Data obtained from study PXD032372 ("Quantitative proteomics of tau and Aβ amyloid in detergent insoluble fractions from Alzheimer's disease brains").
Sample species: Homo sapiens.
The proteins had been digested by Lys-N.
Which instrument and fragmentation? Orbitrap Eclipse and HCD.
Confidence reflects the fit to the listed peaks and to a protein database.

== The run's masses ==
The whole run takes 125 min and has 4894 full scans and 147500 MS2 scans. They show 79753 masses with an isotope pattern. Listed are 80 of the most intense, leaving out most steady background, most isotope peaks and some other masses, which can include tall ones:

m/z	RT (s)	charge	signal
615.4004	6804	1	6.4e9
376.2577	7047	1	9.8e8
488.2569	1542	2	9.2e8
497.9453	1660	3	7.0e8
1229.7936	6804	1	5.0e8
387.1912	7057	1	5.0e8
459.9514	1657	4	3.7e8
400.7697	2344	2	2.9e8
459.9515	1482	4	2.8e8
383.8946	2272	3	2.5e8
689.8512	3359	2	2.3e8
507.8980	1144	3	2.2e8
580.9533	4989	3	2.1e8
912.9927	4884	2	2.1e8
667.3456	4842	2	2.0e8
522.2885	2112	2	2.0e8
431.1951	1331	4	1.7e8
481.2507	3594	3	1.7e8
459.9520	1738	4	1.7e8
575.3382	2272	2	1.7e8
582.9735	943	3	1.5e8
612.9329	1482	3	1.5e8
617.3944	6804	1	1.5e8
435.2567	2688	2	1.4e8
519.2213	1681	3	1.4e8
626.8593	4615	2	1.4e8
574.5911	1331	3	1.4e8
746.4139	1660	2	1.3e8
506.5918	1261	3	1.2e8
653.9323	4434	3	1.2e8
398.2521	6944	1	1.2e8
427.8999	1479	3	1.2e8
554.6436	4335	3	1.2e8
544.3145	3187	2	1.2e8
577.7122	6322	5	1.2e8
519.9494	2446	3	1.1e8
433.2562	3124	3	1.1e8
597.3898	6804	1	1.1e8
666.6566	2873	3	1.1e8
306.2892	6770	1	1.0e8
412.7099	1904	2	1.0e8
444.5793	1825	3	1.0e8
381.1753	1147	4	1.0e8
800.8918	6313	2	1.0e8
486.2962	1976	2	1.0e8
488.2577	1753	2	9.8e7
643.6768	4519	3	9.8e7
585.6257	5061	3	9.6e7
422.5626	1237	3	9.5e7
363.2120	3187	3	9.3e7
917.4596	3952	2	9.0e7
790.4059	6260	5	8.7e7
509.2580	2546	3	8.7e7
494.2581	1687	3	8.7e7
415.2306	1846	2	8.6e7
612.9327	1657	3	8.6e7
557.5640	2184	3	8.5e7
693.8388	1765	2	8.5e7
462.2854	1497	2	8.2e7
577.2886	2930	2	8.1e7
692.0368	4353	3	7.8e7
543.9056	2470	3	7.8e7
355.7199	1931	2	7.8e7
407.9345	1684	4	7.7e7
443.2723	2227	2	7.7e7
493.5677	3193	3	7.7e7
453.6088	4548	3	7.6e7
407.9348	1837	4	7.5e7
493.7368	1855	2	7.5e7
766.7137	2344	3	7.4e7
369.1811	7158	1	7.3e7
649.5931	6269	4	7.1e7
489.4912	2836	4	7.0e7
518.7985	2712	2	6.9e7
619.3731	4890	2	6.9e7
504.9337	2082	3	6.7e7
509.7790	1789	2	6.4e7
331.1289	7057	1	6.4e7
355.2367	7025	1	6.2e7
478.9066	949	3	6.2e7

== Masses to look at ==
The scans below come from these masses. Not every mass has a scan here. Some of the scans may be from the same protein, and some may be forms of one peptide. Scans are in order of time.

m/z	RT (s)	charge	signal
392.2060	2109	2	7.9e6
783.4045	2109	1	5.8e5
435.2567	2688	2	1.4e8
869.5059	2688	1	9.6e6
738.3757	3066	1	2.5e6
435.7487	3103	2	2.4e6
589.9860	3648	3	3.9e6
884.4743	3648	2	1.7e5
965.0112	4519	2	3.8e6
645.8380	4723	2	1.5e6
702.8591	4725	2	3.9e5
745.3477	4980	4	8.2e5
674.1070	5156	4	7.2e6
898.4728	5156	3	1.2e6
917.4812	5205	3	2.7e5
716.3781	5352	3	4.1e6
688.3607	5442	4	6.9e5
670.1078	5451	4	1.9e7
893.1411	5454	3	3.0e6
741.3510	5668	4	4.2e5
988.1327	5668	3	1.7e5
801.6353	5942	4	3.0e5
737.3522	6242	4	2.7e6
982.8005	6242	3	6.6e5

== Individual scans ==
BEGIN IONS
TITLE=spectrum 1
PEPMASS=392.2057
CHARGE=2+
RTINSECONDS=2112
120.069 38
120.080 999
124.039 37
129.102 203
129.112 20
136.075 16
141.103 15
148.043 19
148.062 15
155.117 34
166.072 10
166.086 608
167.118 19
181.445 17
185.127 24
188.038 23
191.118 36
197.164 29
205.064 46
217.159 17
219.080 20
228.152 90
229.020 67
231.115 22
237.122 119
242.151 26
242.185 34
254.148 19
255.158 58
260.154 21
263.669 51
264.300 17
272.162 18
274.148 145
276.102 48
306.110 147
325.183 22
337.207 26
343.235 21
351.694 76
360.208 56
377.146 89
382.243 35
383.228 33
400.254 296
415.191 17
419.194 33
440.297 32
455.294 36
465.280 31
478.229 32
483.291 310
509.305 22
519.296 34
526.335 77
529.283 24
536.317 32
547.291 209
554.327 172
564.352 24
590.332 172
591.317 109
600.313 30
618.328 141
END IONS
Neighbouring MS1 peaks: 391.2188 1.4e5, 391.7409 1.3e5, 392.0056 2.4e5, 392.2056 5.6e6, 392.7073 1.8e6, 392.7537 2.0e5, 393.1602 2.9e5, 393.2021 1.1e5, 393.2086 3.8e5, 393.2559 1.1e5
Assigned peaks: 166.086 = y1, 237.122 = y2, 242.185 = b2, 343.235 = b3, 400.254 = b4, 547.291 = b5, 274.148 = b5 2+, 618.328 = b6, 478.229 = y5-CH4SO, 382.243 = b4-H2O, 383.228 = b4-NH3, 483.291 = b5-CH4SO, 529.283 = b5-H2O, 554.327 = b6-CH4SO, 600.313 = b6-H2O, 519.296 = a5, 590.332 = a6, 360.208 = p-CH4SO 2+, 205.064 = int(GM(+15.99)), 219.080 = int(M(+15.99)A), 254.148 = int(LTG-H2O), 272.162 = int(LTG), 276.102 = int(GM(+15.99)A), 306.110 = int(TGM(+15.99)), 377.146 = int(TGM(+15.99)A), 419.194 = int(LTGM(+15.99)), 120.080 = imm(F)
Leading candidate: KLTGM(+15.99)AF (99%)
Source protein: Glyceraldehyde-3-phosphate dehydrogenase (GAPDH, P04406) (or a close relative)

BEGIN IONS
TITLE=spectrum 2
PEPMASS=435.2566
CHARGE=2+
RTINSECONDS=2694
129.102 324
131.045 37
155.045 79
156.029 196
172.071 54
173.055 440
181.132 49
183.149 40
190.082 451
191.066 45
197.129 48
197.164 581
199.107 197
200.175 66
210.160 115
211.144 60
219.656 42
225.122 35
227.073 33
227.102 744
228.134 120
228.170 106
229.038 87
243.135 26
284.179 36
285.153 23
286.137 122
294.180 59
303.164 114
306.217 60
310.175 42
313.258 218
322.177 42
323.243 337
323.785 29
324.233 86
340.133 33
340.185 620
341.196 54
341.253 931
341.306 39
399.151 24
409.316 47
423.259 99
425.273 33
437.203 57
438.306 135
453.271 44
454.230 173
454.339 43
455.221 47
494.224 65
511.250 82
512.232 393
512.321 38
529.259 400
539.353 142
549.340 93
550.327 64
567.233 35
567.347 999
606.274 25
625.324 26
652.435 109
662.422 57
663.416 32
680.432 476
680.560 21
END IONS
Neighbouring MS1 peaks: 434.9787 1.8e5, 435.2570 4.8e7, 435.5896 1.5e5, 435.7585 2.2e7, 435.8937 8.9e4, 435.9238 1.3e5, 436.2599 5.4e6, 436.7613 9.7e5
Assigned peaks: 190.082 = y2, 303.164 = y3, 529.259 = y5, 228.170 = b2, 341.253 = b3, 438.306 = b4, 219.656 = b4 2+, 567.347 = b5, 284.179 = b5 2+, 680.432 = b6, 172.071 = y2-H2O, 173.055 = y2-NH3, 285.153 = y3-H2O, 286.137 = y3-NH3, 511.250 = y5-H2O, 512.232 = y5-NH3, 210.160 = b2-H2O, 211.144 = b2-NH3, 323.243 = b3-H2O, 549.340 = b5-H2O, 662.422 = b6-H2O, 200.175 = a2, 313.258 = a3, 539.353 = a5, 652.435 = a6, 199.107 = int(PE-CO), 225.122 = int(EL-H2O), 227.102 = int(PE), 228.134 = int(LN), 243.135 = int(EL), 322.177 = int(IPE-H2O), 340.185 = int(IPE), 453.271 = int(IPEL), 454.230 = int(PELN)
Leading candidate: KVIPELNG (99%)
Source protein: Glyceraldehyde-3-phosphate dehydrogenase (GAPDH, P04406)

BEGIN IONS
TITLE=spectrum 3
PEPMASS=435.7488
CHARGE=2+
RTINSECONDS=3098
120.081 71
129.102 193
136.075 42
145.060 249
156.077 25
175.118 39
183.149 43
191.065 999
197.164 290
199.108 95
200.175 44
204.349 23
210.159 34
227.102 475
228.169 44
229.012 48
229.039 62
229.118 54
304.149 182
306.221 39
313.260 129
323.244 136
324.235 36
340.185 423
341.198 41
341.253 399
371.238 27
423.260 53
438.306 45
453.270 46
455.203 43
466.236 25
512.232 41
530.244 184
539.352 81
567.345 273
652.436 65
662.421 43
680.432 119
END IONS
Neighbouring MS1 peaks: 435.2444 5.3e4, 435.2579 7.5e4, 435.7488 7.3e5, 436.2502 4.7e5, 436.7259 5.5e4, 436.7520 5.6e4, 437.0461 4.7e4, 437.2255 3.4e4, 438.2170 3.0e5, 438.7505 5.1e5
Against scan 2, the neutral mass is about 0.98 Da heavier. The peaks in common include that scan's b2, b3, b4, b5 and b6. Shifted by that mass: that scan's y2 to 191.065, y3 to 304.149, y5 to 530.244.
Assigned peaks: 191.065 = y2, 304.149 = y3, 530.244 = y5, 228.169 = b2, 341.253 = b3, 438.306 = b4, 567.345 = b5, 680.432 = b6, 512.232 = y5-H2O, 210.159 = b2-H2O, 323.244 = b3-H2O, 662.421 = b6-H2O, 200.175 = a2, 313.260 = a3, 539.352 = a5, 652.436 = a6, 199.108 = int(PE-CO), 227.102 = int(PE), 229.118 = int(LN(+0.98)), 340.185 = int(IPE), 453.270 = int(IPEL)
Leading candidate: KVIPELN(+0.98)G (95%)
Source protein: Glyceraldehyde-3-phosphate dehydrogenase (GAPDH, P04406)

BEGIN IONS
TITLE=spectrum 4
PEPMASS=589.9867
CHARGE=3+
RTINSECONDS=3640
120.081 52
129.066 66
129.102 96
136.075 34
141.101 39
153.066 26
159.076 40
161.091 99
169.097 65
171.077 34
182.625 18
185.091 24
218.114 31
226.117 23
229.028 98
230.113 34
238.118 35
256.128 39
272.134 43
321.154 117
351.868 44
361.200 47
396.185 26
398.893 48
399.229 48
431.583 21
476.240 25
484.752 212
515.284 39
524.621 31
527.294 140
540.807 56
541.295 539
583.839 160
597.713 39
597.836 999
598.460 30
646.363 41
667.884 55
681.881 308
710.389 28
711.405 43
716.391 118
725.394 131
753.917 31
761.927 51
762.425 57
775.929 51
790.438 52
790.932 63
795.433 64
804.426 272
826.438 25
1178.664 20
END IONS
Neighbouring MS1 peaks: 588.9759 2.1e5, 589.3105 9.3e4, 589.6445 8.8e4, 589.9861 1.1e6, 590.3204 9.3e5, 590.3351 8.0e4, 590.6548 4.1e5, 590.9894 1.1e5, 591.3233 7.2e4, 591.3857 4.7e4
Assigned peaks: 161.091 = y2, 218.114 = y3, 272.134 = b2, 484.752 = b9 2+, 541.295 = b10 2+, 597.836 = b11 2+, 646.363 = b12 2+, 681.881 = b13 2+, 725.394 = b14 2+, 804.426 = b16 2+, 476.240 = b9-NH3 2+, 716.391 = b14-H2O 2+, 795.433 = b16-H2O 2+, 129.066 = int(GA), 141.101 = int(PA-CO), 159.076 = int(AS), 169.097 = int(PA), 230.113 = int(TGA), 238.118 = int(PAS-H2O), 256.128 = int(PAS)
Leading candidate: RDGRGALQNIIPASTGAA (99%)
Source protein: Glyceraldehyde-3-phosphate dehydrogenase (GAPDH, P04406)

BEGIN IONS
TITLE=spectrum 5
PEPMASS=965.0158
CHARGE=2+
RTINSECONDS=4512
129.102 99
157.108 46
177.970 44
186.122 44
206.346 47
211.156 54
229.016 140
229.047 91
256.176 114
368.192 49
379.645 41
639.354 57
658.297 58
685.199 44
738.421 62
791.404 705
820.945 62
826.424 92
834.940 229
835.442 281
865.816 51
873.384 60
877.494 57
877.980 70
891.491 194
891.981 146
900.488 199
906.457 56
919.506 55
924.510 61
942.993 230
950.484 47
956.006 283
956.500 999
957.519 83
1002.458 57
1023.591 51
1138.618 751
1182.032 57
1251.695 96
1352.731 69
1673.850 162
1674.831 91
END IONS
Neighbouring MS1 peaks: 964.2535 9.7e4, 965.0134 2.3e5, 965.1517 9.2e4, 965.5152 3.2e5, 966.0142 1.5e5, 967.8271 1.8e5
Assigned peaks: 791.404 = y6, 1673.850 = y15, 256.176 = b2, 639.354 = b6, 738.421 = b7, 924.510 = b9, 1023.591 = b10, 1138.618 = b11, 1251.695 = b12, 1352.731 = b13, 834.940 = b15 2+, 891.491 = b16 2+, 826.424 = b15-NH3 2+, 956.006 = p-H2O 2+, 956.500 = p-NH3 2+, 835.442 = b15 2+ M+1
Leading candidate: RVPTANVSVVDLTC(+57.02)RLE (99%)
Source protein: Glyceraldehyde-3-phosphate dehydrogenase (GAPDH, P04406)

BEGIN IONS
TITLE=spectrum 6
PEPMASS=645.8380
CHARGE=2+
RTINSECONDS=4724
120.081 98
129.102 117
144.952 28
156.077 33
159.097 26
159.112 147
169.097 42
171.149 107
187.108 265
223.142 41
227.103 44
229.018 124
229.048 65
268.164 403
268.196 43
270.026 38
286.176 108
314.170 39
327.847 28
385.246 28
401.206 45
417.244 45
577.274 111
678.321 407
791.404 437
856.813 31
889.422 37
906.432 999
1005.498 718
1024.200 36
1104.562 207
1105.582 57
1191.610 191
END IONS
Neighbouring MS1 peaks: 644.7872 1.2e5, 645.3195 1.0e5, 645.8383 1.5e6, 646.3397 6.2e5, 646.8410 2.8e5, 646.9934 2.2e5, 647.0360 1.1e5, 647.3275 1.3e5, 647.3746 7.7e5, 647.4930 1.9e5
Assigned peaks: 417.244 = y3, 577.274 = y4, 678.321 = y5, 791.404 = y6, 906.432 = y7, 1005.498 = y8, 1104.562 = y9, 1191.610 = y10, 187.108 = b2, 286.176 = b3, 385.246 = b4, 169.097 = b2-H2O, 268.164 = b3-H2O, 159.112 = a2, 314.170 = int(VVD)
Leading candidate: VSVVDLTC(+57.02)RLE (99%)
Source protein: Glyceraldehyde-3-phosphate dehydrogenase (GAPDH, P04406)

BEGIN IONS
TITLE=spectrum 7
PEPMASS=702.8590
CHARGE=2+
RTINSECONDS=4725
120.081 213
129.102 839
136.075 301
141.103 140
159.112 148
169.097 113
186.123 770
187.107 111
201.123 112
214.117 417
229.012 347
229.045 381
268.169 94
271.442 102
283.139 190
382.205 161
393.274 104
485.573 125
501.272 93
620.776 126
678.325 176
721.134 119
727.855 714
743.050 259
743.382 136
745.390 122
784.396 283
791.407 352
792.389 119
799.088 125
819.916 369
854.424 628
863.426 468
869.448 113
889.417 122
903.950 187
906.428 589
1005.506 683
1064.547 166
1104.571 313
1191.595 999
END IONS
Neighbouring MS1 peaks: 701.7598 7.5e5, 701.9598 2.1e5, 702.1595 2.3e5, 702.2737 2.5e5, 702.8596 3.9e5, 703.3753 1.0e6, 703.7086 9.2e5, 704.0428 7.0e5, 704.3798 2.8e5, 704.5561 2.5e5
Against scan 6, this peptide measures about 114.04 Da heavier. The two peak together, so the shorter may have broken off the longer in the ion source. Recurring here: scan 6's y5, y6, y7, y8, y9 and y10.
Assigned peaks: 678.325 = y5, 791.407 = y6, 906.428 = y7, 1005.506 = y8, 1104.571 = y9, 1191.595 = y10, 214.117 = b2, 889.417 = y7-NH3, 283.139 = b3-H2O, 382.205 = b4-H2O, 186.123 = a2, 159.112 = int(VS-CO), 169.097 = int(VS-H2O), 187.107 = int(VS)
Leading candidate: NVSVVDLTC(+57.02)RLE (99%)
Source protein: Glyceraldehyde-3-phosphate dehydrogenase (GAPDH, P04406)

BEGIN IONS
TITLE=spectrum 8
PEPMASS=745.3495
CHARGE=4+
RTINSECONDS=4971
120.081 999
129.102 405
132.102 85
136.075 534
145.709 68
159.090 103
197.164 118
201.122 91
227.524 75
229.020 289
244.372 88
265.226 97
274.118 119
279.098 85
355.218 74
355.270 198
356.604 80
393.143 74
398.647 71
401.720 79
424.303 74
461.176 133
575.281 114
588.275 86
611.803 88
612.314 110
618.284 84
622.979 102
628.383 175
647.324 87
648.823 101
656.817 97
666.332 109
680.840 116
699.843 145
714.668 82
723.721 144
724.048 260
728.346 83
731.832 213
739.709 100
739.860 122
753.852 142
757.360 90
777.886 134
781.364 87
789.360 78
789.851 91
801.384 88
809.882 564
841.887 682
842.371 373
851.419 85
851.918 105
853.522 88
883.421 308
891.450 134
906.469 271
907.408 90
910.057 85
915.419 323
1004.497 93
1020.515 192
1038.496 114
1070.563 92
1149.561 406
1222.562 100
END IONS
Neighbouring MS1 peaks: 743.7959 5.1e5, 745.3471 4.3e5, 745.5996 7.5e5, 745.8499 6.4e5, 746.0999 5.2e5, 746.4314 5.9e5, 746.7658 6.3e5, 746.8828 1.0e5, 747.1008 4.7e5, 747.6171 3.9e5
Assigned peaks: 461.176 = y4, 731.832 = y13 2+, 841.887 = y15 2+, 915.419 = y16 2+, 355.270 = b3, 628.383 = b5, 906.469 = b7, 1020.515 = b8, 1149.561 = b9, 575.281 = b9 2+, 648.823 = b10 2+, 699.843 = y13-CH4SO 2+, 809.882 = y15-CH4SO 2+, 883.421 = y16-CH4SO 2+, 393.143 = int(YDN), 120.081 = imm(F), 136.075 = imm(Y), 159.090 = imm(W)
Leading candidate: KLISWYDNEFGYSNRVVDLM(+15.99)AHM(+15.99)AS (90%)
Source protein: Glyceraldehyde-3-phosphate dehydrogenase (GAPDH, P04406)

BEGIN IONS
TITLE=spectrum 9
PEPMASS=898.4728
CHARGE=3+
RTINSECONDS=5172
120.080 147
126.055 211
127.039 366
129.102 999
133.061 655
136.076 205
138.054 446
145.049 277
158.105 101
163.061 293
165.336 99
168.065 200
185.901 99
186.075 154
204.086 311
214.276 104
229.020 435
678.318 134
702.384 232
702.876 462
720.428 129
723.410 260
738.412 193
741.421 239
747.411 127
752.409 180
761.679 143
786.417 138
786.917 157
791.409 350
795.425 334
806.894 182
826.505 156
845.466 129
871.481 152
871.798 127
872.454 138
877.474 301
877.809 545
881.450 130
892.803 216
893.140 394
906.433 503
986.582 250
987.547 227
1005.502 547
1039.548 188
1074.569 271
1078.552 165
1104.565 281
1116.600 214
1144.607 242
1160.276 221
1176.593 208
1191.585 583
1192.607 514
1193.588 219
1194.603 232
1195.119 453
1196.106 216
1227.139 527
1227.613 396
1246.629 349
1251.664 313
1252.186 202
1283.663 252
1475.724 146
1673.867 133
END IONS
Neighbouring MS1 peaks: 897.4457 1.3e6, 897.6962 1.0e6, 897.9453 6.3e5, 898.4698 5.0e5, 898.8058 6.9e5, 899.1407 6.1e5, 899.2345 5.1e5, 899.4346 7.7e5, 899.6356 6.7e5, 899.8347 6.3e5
Compared with scan 7, the neutral mass is about 1288.69 Da heavier. The peaks in common include that scan's y5, y6, y7, y8, y9 and y10.
Assigned peaks: 678.318 = y5, 791.409 = y6, 906.433 = y7, 1005.502 = y8, 1104.565 = y9, 1191.585 = y10, 1475.724 = y13, 1673.867 = y15, 702.384 = b13 2+, 795.425 = b15 2+, 786.417 = b15-H2O 2+, 786.917 = b15-NH3 2+, 892.803 = p-NH3 3+, 120.080 = imm(F), 893.140 = p-NH3 3+ M+1
Leading candidate: KLTGM(+15.99)AFRVPTANVSVVDLTC(+57.02)RLE (90%)
Source protein: Glyceraldehyde-3-phosphate dehydrogenase (GAPDH, P04406)

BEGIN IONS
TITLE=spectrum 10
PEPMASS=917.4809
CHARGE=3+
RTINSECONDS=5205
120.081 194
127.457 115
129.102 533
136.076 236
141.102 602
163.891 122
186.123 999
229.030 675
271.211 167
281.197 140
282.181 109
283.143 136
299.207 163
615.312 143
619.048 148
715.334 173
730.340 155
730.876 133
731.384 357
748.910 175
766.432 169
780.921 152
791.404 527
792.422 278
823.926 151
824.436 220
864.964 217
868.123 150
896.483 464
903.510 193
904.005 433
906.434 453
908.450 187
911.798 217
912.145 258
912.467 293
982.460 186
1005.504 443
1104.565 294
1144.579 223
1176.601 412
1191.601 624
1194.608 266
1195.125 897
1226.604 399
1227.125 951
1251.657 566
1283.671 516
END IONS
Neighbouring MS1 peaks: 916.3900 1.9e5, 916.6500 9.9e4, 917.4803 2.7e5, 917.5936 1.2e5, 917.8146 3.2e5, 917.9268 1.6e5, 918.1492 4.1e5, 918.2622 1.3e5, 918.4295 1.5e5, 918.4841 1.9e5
Relative to scan 9, the neutral mass is about 57.02 Da heavier. Shared peaks include that scan's y6, y7, y8, y9 and y10. Moved by the same mass, divided by the ion's charge: scan 9's b15 2+ to 823.926 (b16 2+ here).
Assigned peaks: 791.404 = y6, 906.434 = y7, 1005.504 = y8, 1104.565 = y9, 1191.601 = y10, 1226.604 = y22 2+, 186.123 = b2, 299.207 = b3, 730.876 = b14 2+, 823.926 = b16 2+, 1194.608 = y22-CH4SO 2+, 281.197 = b3-H2O, 282.181 = b3-NH3, 141.102 = b3-H2O 2+, 864.964 = b17-NH3 2+, 271.211 = a3, 911.798 = p-NH3 3+, 120.081 = imm(F)
Leading candidate: GKLTGM(+15.99)AFRVPTANVSVVDLTC(+57.02)RLE (75%); else (+57.02)-KLTGM(+15.99)AFRVPTANVSVVDLTC(+57.02)RLE (10%); else something else (15%)
Source protein: Glyceraldehyde-3-phosphate dehydrogenase (GAPDH, P04406), if the peptide is right

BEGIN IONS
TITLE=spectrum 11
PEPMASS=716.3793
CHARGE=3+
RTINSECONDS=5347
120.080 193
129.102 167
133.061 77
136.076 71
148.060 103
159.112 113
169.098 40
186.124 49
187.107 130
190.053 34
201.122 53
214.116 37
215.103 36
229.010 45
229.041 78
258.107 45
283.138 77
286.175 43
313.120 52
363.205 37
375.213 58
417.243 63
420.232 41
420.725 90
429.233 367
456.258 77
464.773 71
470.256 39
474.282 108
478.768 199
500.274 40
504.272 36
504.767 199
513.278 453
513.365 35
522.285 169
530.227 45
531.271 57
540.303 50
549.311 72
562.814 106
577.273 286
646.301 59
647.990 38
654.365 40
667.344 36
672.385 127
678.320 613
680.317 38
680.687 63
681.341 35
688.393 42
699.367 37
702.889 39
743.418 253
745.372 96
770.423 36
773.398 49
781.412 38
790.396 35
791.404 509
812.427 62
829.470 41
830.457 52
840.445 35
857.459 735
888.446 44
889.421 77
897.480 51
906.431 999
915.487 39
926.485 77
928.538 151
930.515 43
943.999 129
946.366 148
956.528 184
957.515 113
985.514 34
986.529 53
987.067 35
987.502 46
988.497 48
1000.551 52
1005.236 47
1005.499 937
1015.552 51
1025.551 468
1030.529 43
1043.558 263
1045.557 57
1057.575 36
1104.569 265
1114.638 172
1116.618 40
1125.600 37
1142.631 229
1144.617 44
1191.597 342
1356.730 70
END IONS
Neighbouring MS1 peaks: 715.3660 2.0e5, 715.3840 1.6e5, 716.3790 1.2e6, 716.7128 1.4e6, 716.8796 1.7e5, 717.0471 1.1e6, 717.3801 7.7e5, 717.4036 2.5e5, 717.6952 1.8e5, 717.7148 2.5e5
Relative to scan 5, the neutral mass is about 218.10 Da heavier. Shared peaks include scan 5's y6. Moved by the same mass: scan 5's b2 to 474.282 (b4 here), b6 to 857.459 (b8 here), b7 to 956.528 (b9 here), b9 to 1142.631 (b11 here), b11 to 1356.730 (b13 here).
Assigned peaks: 148.060 = y1, 417.243 = y3, 577.273 = y4, 678.320 = y5, 791.404 = y6, 906.431 = y7, 1005.499 = y8, 1104.569 = y9, 1191.597 = y10, 375.213 = b3, 474.282 = b4, 286.175 = b5 2+, 672.385 = b6, 743.418 = b7, 857.459 = b8, 429.233 = b8 2+, 956.528 = b9, 478.768 = b9 2+, 1043.558 = b10, 522.285 = b10 2+, 1142.631 = b11, 1356.730 = b13, 943.999 = b17 2+, 773.398 = y6-H2O, 987.502 = y8-H2O, 654.365 = b6-H2O, 363.205 = b7-H2O 2+, 420.232 = b8-H2O 2+, 420.725 = b8-NH3 2+, 470.256 = b9-NH3 2+, 1025.551 = b10-H2O, 513.278 = b10-H2O 2+, 1125.600 = b11-NH3, 562.814 = b11-H2O 2+, 829.470 = a8, 928.538 = a9, 1114.638 = a11, 159.112 = int(VS-CO), 169.098 = int(VS-H2O), 186.124 = int(NV-CO), 187.107 = int(VS), 214.116 = int(NV), 215.103 = int(VD), 531.271 = int(LTC(+57.02)R), 120.080 = imm(F), 988.497 = y8-H2O M+1
Leading candidate: AFRVPTANVSVVDLTC(+57.02)RLE (99%)
Source protein: Glyceraldehyde-3-phosphate dehydrogenase (GAPDH, P04406)

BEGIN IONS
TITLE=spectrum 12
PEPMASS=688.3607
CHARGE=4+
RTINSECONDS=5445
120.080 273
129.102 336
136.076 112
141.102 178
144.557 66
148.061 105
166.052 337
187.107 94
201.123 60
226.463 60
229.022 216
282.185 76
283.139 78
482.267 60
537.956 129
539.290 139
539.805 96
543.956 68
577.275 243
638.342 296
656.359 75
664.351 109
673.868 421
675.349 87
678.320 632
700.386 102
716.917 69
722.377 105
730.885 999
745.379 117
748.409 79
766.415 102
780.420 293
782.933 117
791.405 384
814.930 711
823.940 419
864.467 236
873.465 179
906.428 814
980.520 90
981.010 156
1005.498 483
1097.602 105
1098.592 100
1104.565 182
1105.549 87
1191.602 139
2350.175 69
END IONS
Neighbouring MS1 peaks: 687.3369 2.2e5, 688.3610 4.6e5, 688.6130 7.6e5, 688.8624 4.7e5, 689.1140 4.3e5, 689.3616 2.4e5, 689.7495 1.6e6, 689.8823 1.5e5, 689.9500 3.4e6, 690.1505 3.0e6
Compared with scan 9, the neutral mass is about 57.02 Da heavier. The peaks in common include that scan's y5, y6, y7, y8, y9 and y10. Shifted by that mass, divided by the ion's charge: scan 9's b13 2+ to 730.885 (b14 2+ here), b15 2+ to 823.940 (b16 2+ here).
Assigned peaks: 148.061 = y1, 577.275 = y4, 678.320 = y5, 791.405 = y6, 906.428 = y7, 1005.498 = y8, 1104.565 = y9, 1191.602 = y10, 675.349 = b7, 539.290 = b10 2+, 638.342 = b12 2+, 673.868 = b13 2+, 730.885 = b14 2+, 780.420 = b15 2+, 823.940 = b16 2+, 873.465 = b17 2+, 980.520 = b19 2+, 282.185 = b3-NH3, 141.102 = b3-H2O 2+, 722.377 = b14-NH3 2+, 814.930 = b16-H2O 2+, 864.467 = b17-H2O 2+, 187.107 = int(VS), 120.080 = imm(F)
Leading candidate: GKLTGM(+15.99)AFRVPTANVSVVDLTC(+57.02)RLE (65%); else something else (35%)
Source protein: Glyceraldehyde-3-phosphate dehydrogenase (GAPDH, P04406), if the peptide is right

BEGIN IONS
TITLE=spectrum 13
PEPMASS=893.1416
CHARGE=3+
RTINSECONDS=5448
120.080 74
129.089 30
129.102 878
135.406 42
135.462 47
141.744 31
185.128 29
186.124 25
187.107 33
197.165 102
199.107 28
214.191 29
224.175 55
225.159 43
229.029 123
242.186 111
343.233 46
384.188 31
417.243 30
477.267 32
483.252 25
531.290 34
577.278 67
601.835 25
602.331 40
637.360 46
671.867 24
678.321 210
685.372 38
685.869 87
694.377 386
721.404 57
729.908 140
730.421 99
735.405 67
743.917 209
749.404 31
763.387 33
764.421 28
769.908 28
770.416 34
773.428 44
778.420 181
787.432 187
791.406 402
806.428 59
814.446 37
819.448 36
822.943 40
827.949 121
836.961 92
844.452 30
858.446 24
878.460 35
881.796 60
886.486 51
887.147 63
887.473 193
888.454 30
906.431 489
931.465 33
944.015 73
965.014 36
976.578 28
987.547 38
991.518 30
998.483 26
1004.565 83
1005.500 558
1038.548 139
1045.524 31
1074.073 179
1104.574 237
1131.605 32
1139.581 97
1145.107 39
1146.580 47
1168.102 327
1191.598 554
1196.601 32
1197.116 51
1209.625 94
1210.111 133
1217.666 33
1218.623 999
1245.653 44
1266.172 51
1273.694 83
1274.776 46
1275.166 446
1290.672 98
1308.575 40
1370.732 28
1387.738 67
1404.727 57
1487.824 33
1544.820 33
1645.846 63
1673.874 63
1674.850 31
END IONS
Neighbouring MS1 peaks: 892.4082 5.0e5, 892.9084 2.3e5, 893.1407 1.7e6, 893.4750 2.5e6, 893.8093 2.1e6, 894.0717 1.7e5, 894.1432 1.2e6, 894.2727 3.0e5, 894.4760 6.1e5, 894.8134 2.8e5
Against scan 9, the neutral mass is about 15.99 Da lighter. Shared peaks include scan 9's y5, y6, y7, y8, y9, y10 and y15. Moved by the same mass, divided by the ion's charge: that scan's b13 2+ to 694.377, b15 2+ to 787.432.
Assigned peaks: 417.243 = y3, 577.278 = y4, 678.321 = y5, 791.406 = y6, 906.431 = y7, 1005.500 = y8, 1104.574 = y9, 1191.598 = y10, 1290.672 = y11, 1404.727 = y12, 1673.874 = y15, 965.014 = y17 2+, 1038.548 = y18 2+, 1074.073 = y19 2+, 1139.581 = y20 2+, 1168.102 = y21 2+, 1218.623 = y22 2+, 1275.166 = y23 2+, 242.186 = b2, 343.233 = b3, 531.290 = b5, 602.331 = b6, 749.404 = b7, 1004.565 = b9, 601.835 = b11 2+, 1273.694 = b12, 637.360 = b12 2+, 1387.738 = b13, 694.377 = b13 2+, 743.917 = b14 2+, 787.432 = b15 2+, 836.961 = b16 2+, 886.486 = b17 2+, 944.015 = b18 2+, 878.460 = y16-NH3 2+, 1209.625 = y22-H2O 2+, 1210.111 = y22-NH3 2+, 1266.172 = y23-H2O 2+, 224.175 = b2-H2O, 225.159 = b2-NH3, 987.547 = b9-NH3, 1370.732 = b13-NH3, 685.372 = b13-H2O 2+, 685.869 = b13-NH3 2+, 735.405 = b14-NH3 2+, 778.420 = b15-H2O 2+, 827.949 = b16-H2O 2+, 214.191 = a2, 721.404 = a7, 976.578 = a9, 887.147 = p-H2O 3+, 887.473 = p-NH3 3+, 187.107 = int(VS), 199.107 = int(PT), 384.188 = int(PTAN), 483.252 = int(PTANV), 120.080 = imm(F)
Leading candidate: KLTGMAFRVPTANVSVVDLTC(+57.02)RLE (99%)
Source protein: Glyceraldehyde-3-phosphate dehydrogenase (GAPDH, P04406)

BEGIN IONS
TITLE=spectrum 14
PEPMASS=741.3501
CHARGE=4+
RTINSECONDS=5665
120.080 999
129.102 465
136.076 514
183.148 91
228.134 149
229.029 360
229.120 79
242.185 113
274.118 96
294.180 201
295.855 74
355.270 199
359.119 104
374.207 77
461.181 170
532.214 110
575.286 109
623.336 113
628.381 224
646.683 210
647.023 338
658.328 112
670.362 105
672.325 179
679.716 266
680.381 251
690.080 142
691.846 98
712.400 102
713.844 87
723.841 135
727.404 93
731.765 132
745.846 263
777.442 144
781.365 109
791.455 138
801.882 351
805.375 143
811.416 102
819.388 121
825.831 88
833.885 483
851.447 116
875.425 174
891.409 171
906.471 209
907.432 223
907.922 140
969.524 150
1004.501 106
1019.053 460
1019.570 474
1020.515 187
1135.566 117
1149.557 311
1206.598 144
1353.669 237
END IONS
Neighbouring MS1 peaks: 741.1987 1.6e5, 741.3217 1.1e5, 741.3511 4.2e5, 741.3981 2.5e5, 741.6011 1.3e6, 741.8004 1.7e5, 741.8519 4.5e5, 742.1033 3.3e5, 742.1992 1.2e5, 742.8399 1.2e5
Against scan 8, the neutral mass is about 16.00 Da lighter. Recurring here: that scan's b3, b5, b7, b8, b9, b9 2+ and y4. Shifted by that mass, divided by the ion's charge: scan 8's y13 2+ to 723.841, y15 2+ to 833.885, y16 2+ to 907.432.
Assigned peaks: 461.181 = y4, 532.214 = y5, 723.841 = y13 2+, 805.375 = y14 2+, 833.885 = y15 2+, 907.432 = y16 2+, 242.185 = b2, 355.270 = b3, 628.381 = b5, 791.455 = b6, 906.471 = b7, 1020.515 = b8, 1149.557 = b9, 575.286 = b9 2+, 658.328 = b16 3+, 691.846 = y13-CH4SO 2+, 801.882 = y15-CH4SO 2+, 875.425 = y16-CH4SO 2+, 359.119 = int(DNE), 120.080 = imm(F), 136.076 = imm(Y)
Leading candidate: KLISWYDNEFGYSNRVVDLMAHM(+15.99)AS (98%)
Source protein: Glyceraldehyde-3-phosphate dehydrogenase (GAPDH, P04406)

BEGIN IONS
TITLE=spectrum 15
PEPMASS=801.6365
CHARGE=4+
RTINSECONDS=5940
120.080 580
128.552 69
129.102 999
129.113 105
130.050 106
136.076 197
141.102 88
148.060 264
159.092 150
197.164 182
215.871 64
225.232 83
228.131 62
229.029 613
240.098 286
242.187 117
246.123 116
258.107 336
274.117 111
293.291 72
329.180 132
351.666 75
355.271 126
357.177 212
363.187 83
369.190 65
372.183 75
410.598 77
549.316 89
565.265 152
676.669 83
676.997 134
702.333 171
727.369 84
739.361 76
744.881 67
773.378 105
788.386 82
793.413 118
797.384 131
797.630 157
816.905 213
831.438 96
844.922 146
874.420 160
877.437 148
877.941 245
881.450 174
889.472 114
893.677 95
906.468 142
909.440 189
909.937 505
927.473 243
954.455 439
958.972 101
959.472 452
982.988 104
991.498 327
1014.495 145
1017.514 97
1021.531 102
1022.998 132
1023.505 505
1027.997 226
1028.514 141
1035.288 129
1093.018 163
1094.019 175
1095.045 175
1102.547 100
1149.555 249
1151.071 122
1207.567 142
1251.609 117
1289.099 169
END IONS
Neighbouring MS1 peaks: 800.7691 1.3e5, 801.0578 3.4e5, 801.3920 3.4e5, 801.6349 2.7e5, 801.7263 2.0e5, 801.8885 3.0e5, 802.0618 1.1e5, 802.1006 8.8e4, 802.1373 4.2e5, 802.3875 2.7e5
Compared with scan 8, the neutral mass is about 225.15 Da heavier. The peaks in common include scan 8's b3, b7 and b9. Shifted by that mass, divided by the ion's charge: scan 8's y15 2+ to 954.455 (y17 2+ here), y16 2+ to 1027.997 (y18 2+ here).
Assigned peaks: 148.060 = y1, 363.187 = y3, 565.265 = y5, 702.333 = y6, 351.666 = y6 2+, 954.455 = y17 2+, 1027.997 = y18 2+, 242.187 = b2, 355.271 = b3, 906.468 = b7, 1149.555 = b9, 1094.019 = b18 2+, 1251.609 = b21 2+, 130.050 = y1-H2O, 1207.567 = b20-NH3 2+, 797.384 = p-NH3 4+, 120.080 = imm(F), 129.113 = imm(R), 136.076 = imm(Y), 159.092 = imm(W), 797.630 = p-NH3 4+ M+1
Leading candidate: KLISWYDNEFGYSNRVVDLMAHMASKE (90%)
Source protein: Glyceraldehyde-3-phosphate dehydrogenase (GAPDH, P04406)

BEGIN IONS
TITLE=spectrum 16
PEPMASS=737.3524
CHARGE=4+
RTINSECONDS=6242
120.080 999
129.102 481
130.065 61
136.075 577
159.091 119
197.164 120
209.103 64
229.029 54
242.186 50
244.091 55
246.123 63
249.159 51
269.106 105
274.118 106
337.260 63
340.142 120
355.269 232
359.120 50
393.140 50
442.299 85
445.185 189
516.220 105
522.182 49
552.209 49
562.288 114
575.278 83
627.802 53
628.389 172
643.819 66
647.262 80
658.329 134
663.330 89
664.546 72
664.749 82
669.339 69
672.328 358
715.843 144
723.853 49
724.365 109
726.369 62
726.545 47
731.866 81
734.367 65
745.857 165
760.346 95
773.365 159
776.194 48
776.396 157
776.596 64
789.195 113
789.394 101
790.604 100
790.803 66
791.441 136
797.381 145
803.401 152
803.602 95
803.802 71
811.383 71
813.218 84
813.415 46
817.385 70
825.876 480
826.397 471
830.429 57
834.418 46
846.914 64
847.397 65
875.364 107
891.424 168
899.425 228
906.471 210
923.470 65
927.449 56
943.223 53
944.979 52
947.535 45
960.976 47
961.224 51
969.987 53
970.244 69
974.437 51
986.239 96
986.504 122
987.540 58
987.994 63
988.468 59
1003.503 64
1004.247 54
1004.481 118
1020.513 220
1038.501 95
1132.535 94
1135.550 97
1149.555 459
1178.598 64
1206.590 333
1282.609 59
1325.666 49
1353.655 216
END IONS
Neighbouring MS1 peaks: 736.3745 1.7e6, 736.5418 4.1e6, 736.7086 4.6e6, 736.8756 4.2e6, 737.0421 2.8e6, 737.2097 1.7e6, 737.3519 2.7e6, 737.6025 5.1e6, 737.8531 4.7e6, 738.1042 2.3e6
Relative to scan 14, the neutral mass is about 15.99 Da lighter. Shared peaks include scan 14's b3, b5, b6, b7, b8, b9, b9 2+ and b16 3+. Moved by the same mass, divided by the ion's charge: that scan's y4 to 445.185, y5 to 516.220, y13 2+ to 715.843, y14 2+ to 797.381, y15 2+ to 825.876.
Assigned peaks: 445.185 = y4, 516.220 = y5, 647.262 = y6, 760.346 = y7, 875.364 = y8, 974.437 = y9, 672.328 = y12 2+, 715.843 = y13 2+, 797.381 = y14 2+, 825.876 = y15 2+, 899.425 = y16 2+, 242.186 = b2, 355.269 = b3, 442.299 = b4, 628.389 = b5, 791.441 = b6, 906.471 = b7, 1020.513 = b8, 1149.555 = b9, 575.278 = b9 2+, 1353.655 = b11, 658.329 = b16 3+, 663.330 = y12-H2O 2+, 817.385 = y15-NH3 2+, 337.260 = b3-H2O, 1003.503 = b8-NH3, 1132.535 = b9-NH3, 209.103 = int(AH), 244.091 = int(NE), 246.123 = int(SW-CO), 269.106 = int(HM), 274.118 = int(SW), 340.142 = int(MAH), 359.120 = int(DNE), 393.140 = int(YDN), 522.182 = int(YDNE), 552.209 = int(SWYD), 120.080 = imm(F), 136.075 = imm(Y), 159.091 = imm(W)
Leading candidate: KLISWYDNEFGYSNRVVDLMAHMAS (99%)
Source protein: Glyceraldehyde-3-phosphate dehydrogenase (GAPDH, P04406)

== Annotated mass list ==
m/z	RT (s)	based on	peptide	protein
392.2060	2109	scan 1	KLTGM(+15.99)AF	GAPDH (or a close relative)
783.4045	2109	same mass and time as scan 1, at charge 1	KLTGM(+15.99)AF	GAPDH (or a close relative)
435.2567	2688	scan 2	KVIPELNG	GAPDH
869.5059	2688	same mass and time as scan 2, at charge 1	KVIPELNG	GAPDH
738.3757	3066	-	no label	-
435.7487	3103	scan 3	KVIPELN(+0.98)G	GAPDH
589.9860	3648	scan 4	RDGRGALQNIIPASTGAA	GAPDH
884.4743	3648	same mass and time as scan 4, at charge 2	RDGRGALQNIIPASTGAA	GAPDH
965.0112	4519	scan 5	RVPTANVSVVDLTC(+57.02)RLE	GAPDH
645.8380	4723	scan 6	VSVVDLTC(+57.02)RLE	GAPDH
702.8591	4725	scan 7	NVSVVDLTC(+57.02)RLE	GAPDH
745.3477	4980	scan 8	KLISWYDNEFGYSNRVVDLM(+15.99)AHM(+15.99)AS	GAPDH
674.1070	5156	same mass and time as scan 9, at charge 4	KLTGM(+15.99)AFRVPTANVSVVDLTC(+57.02)RLE	GAPDH
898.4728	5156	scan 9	KLTGM(+15.99)AFRVPTANVSVVDLTC(+57.02)RLE	GAPDH
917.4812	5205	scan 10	GKLTGM(+15.99)AFRVPTANVSVVDLTC(+57.02)RLE (uncertain)	GAPDH, if the peptide is right
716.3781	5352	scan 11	AFRVPTANVSVVDLTC(+57.02)RLE	GAPDH
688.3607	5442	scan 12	GKLTGM(+15.99)AFRVPTANVSVVDLTC(+57.02)RLE (uncertain)	GAPDH, if the peptide is right
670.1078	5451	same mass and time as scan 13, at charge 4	KLTGMAFRVPTANVSVVDLTC(+57.02)RLE	GAPDH
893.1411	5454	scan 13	KLTGMAFRVPTANVSVVDLTC(+57.02)RLE	GAPDH
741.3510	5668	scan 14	KLISWYDNEFGYSNRVVDLMAHM(+15.99)AS	GAPDH
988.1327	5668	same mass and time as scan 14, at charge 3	KLISWYDNEFGYSNRVVDLMAHM(+15.99)AS	GAPDH
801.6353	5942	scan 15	KLISWYDNEFGYSNRVVDLMAHMASKE	GAPDH
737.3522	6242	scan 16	KLISWYDNEFGYSNRVVDLMAHMAS	GAPDH
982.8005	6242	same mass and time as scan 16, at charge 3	KLISWYDNEFGYSNRVVDLMAHMAS	GAPDH

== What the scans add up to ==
- Scans 1, 2, 3, 4, 5, 6, 7, 8, 9, 11, 13, 14, 15 and 16: 10 peptides of Glyceraldehyde-3-phosphate dehydrogenase (GAPDH, P04406). These scans cover residues 197-214, 219-250 and 309-335 of its 335 residues. 1 of the peptides could also come from a close relative. Scans 10 and 12 may belong here too.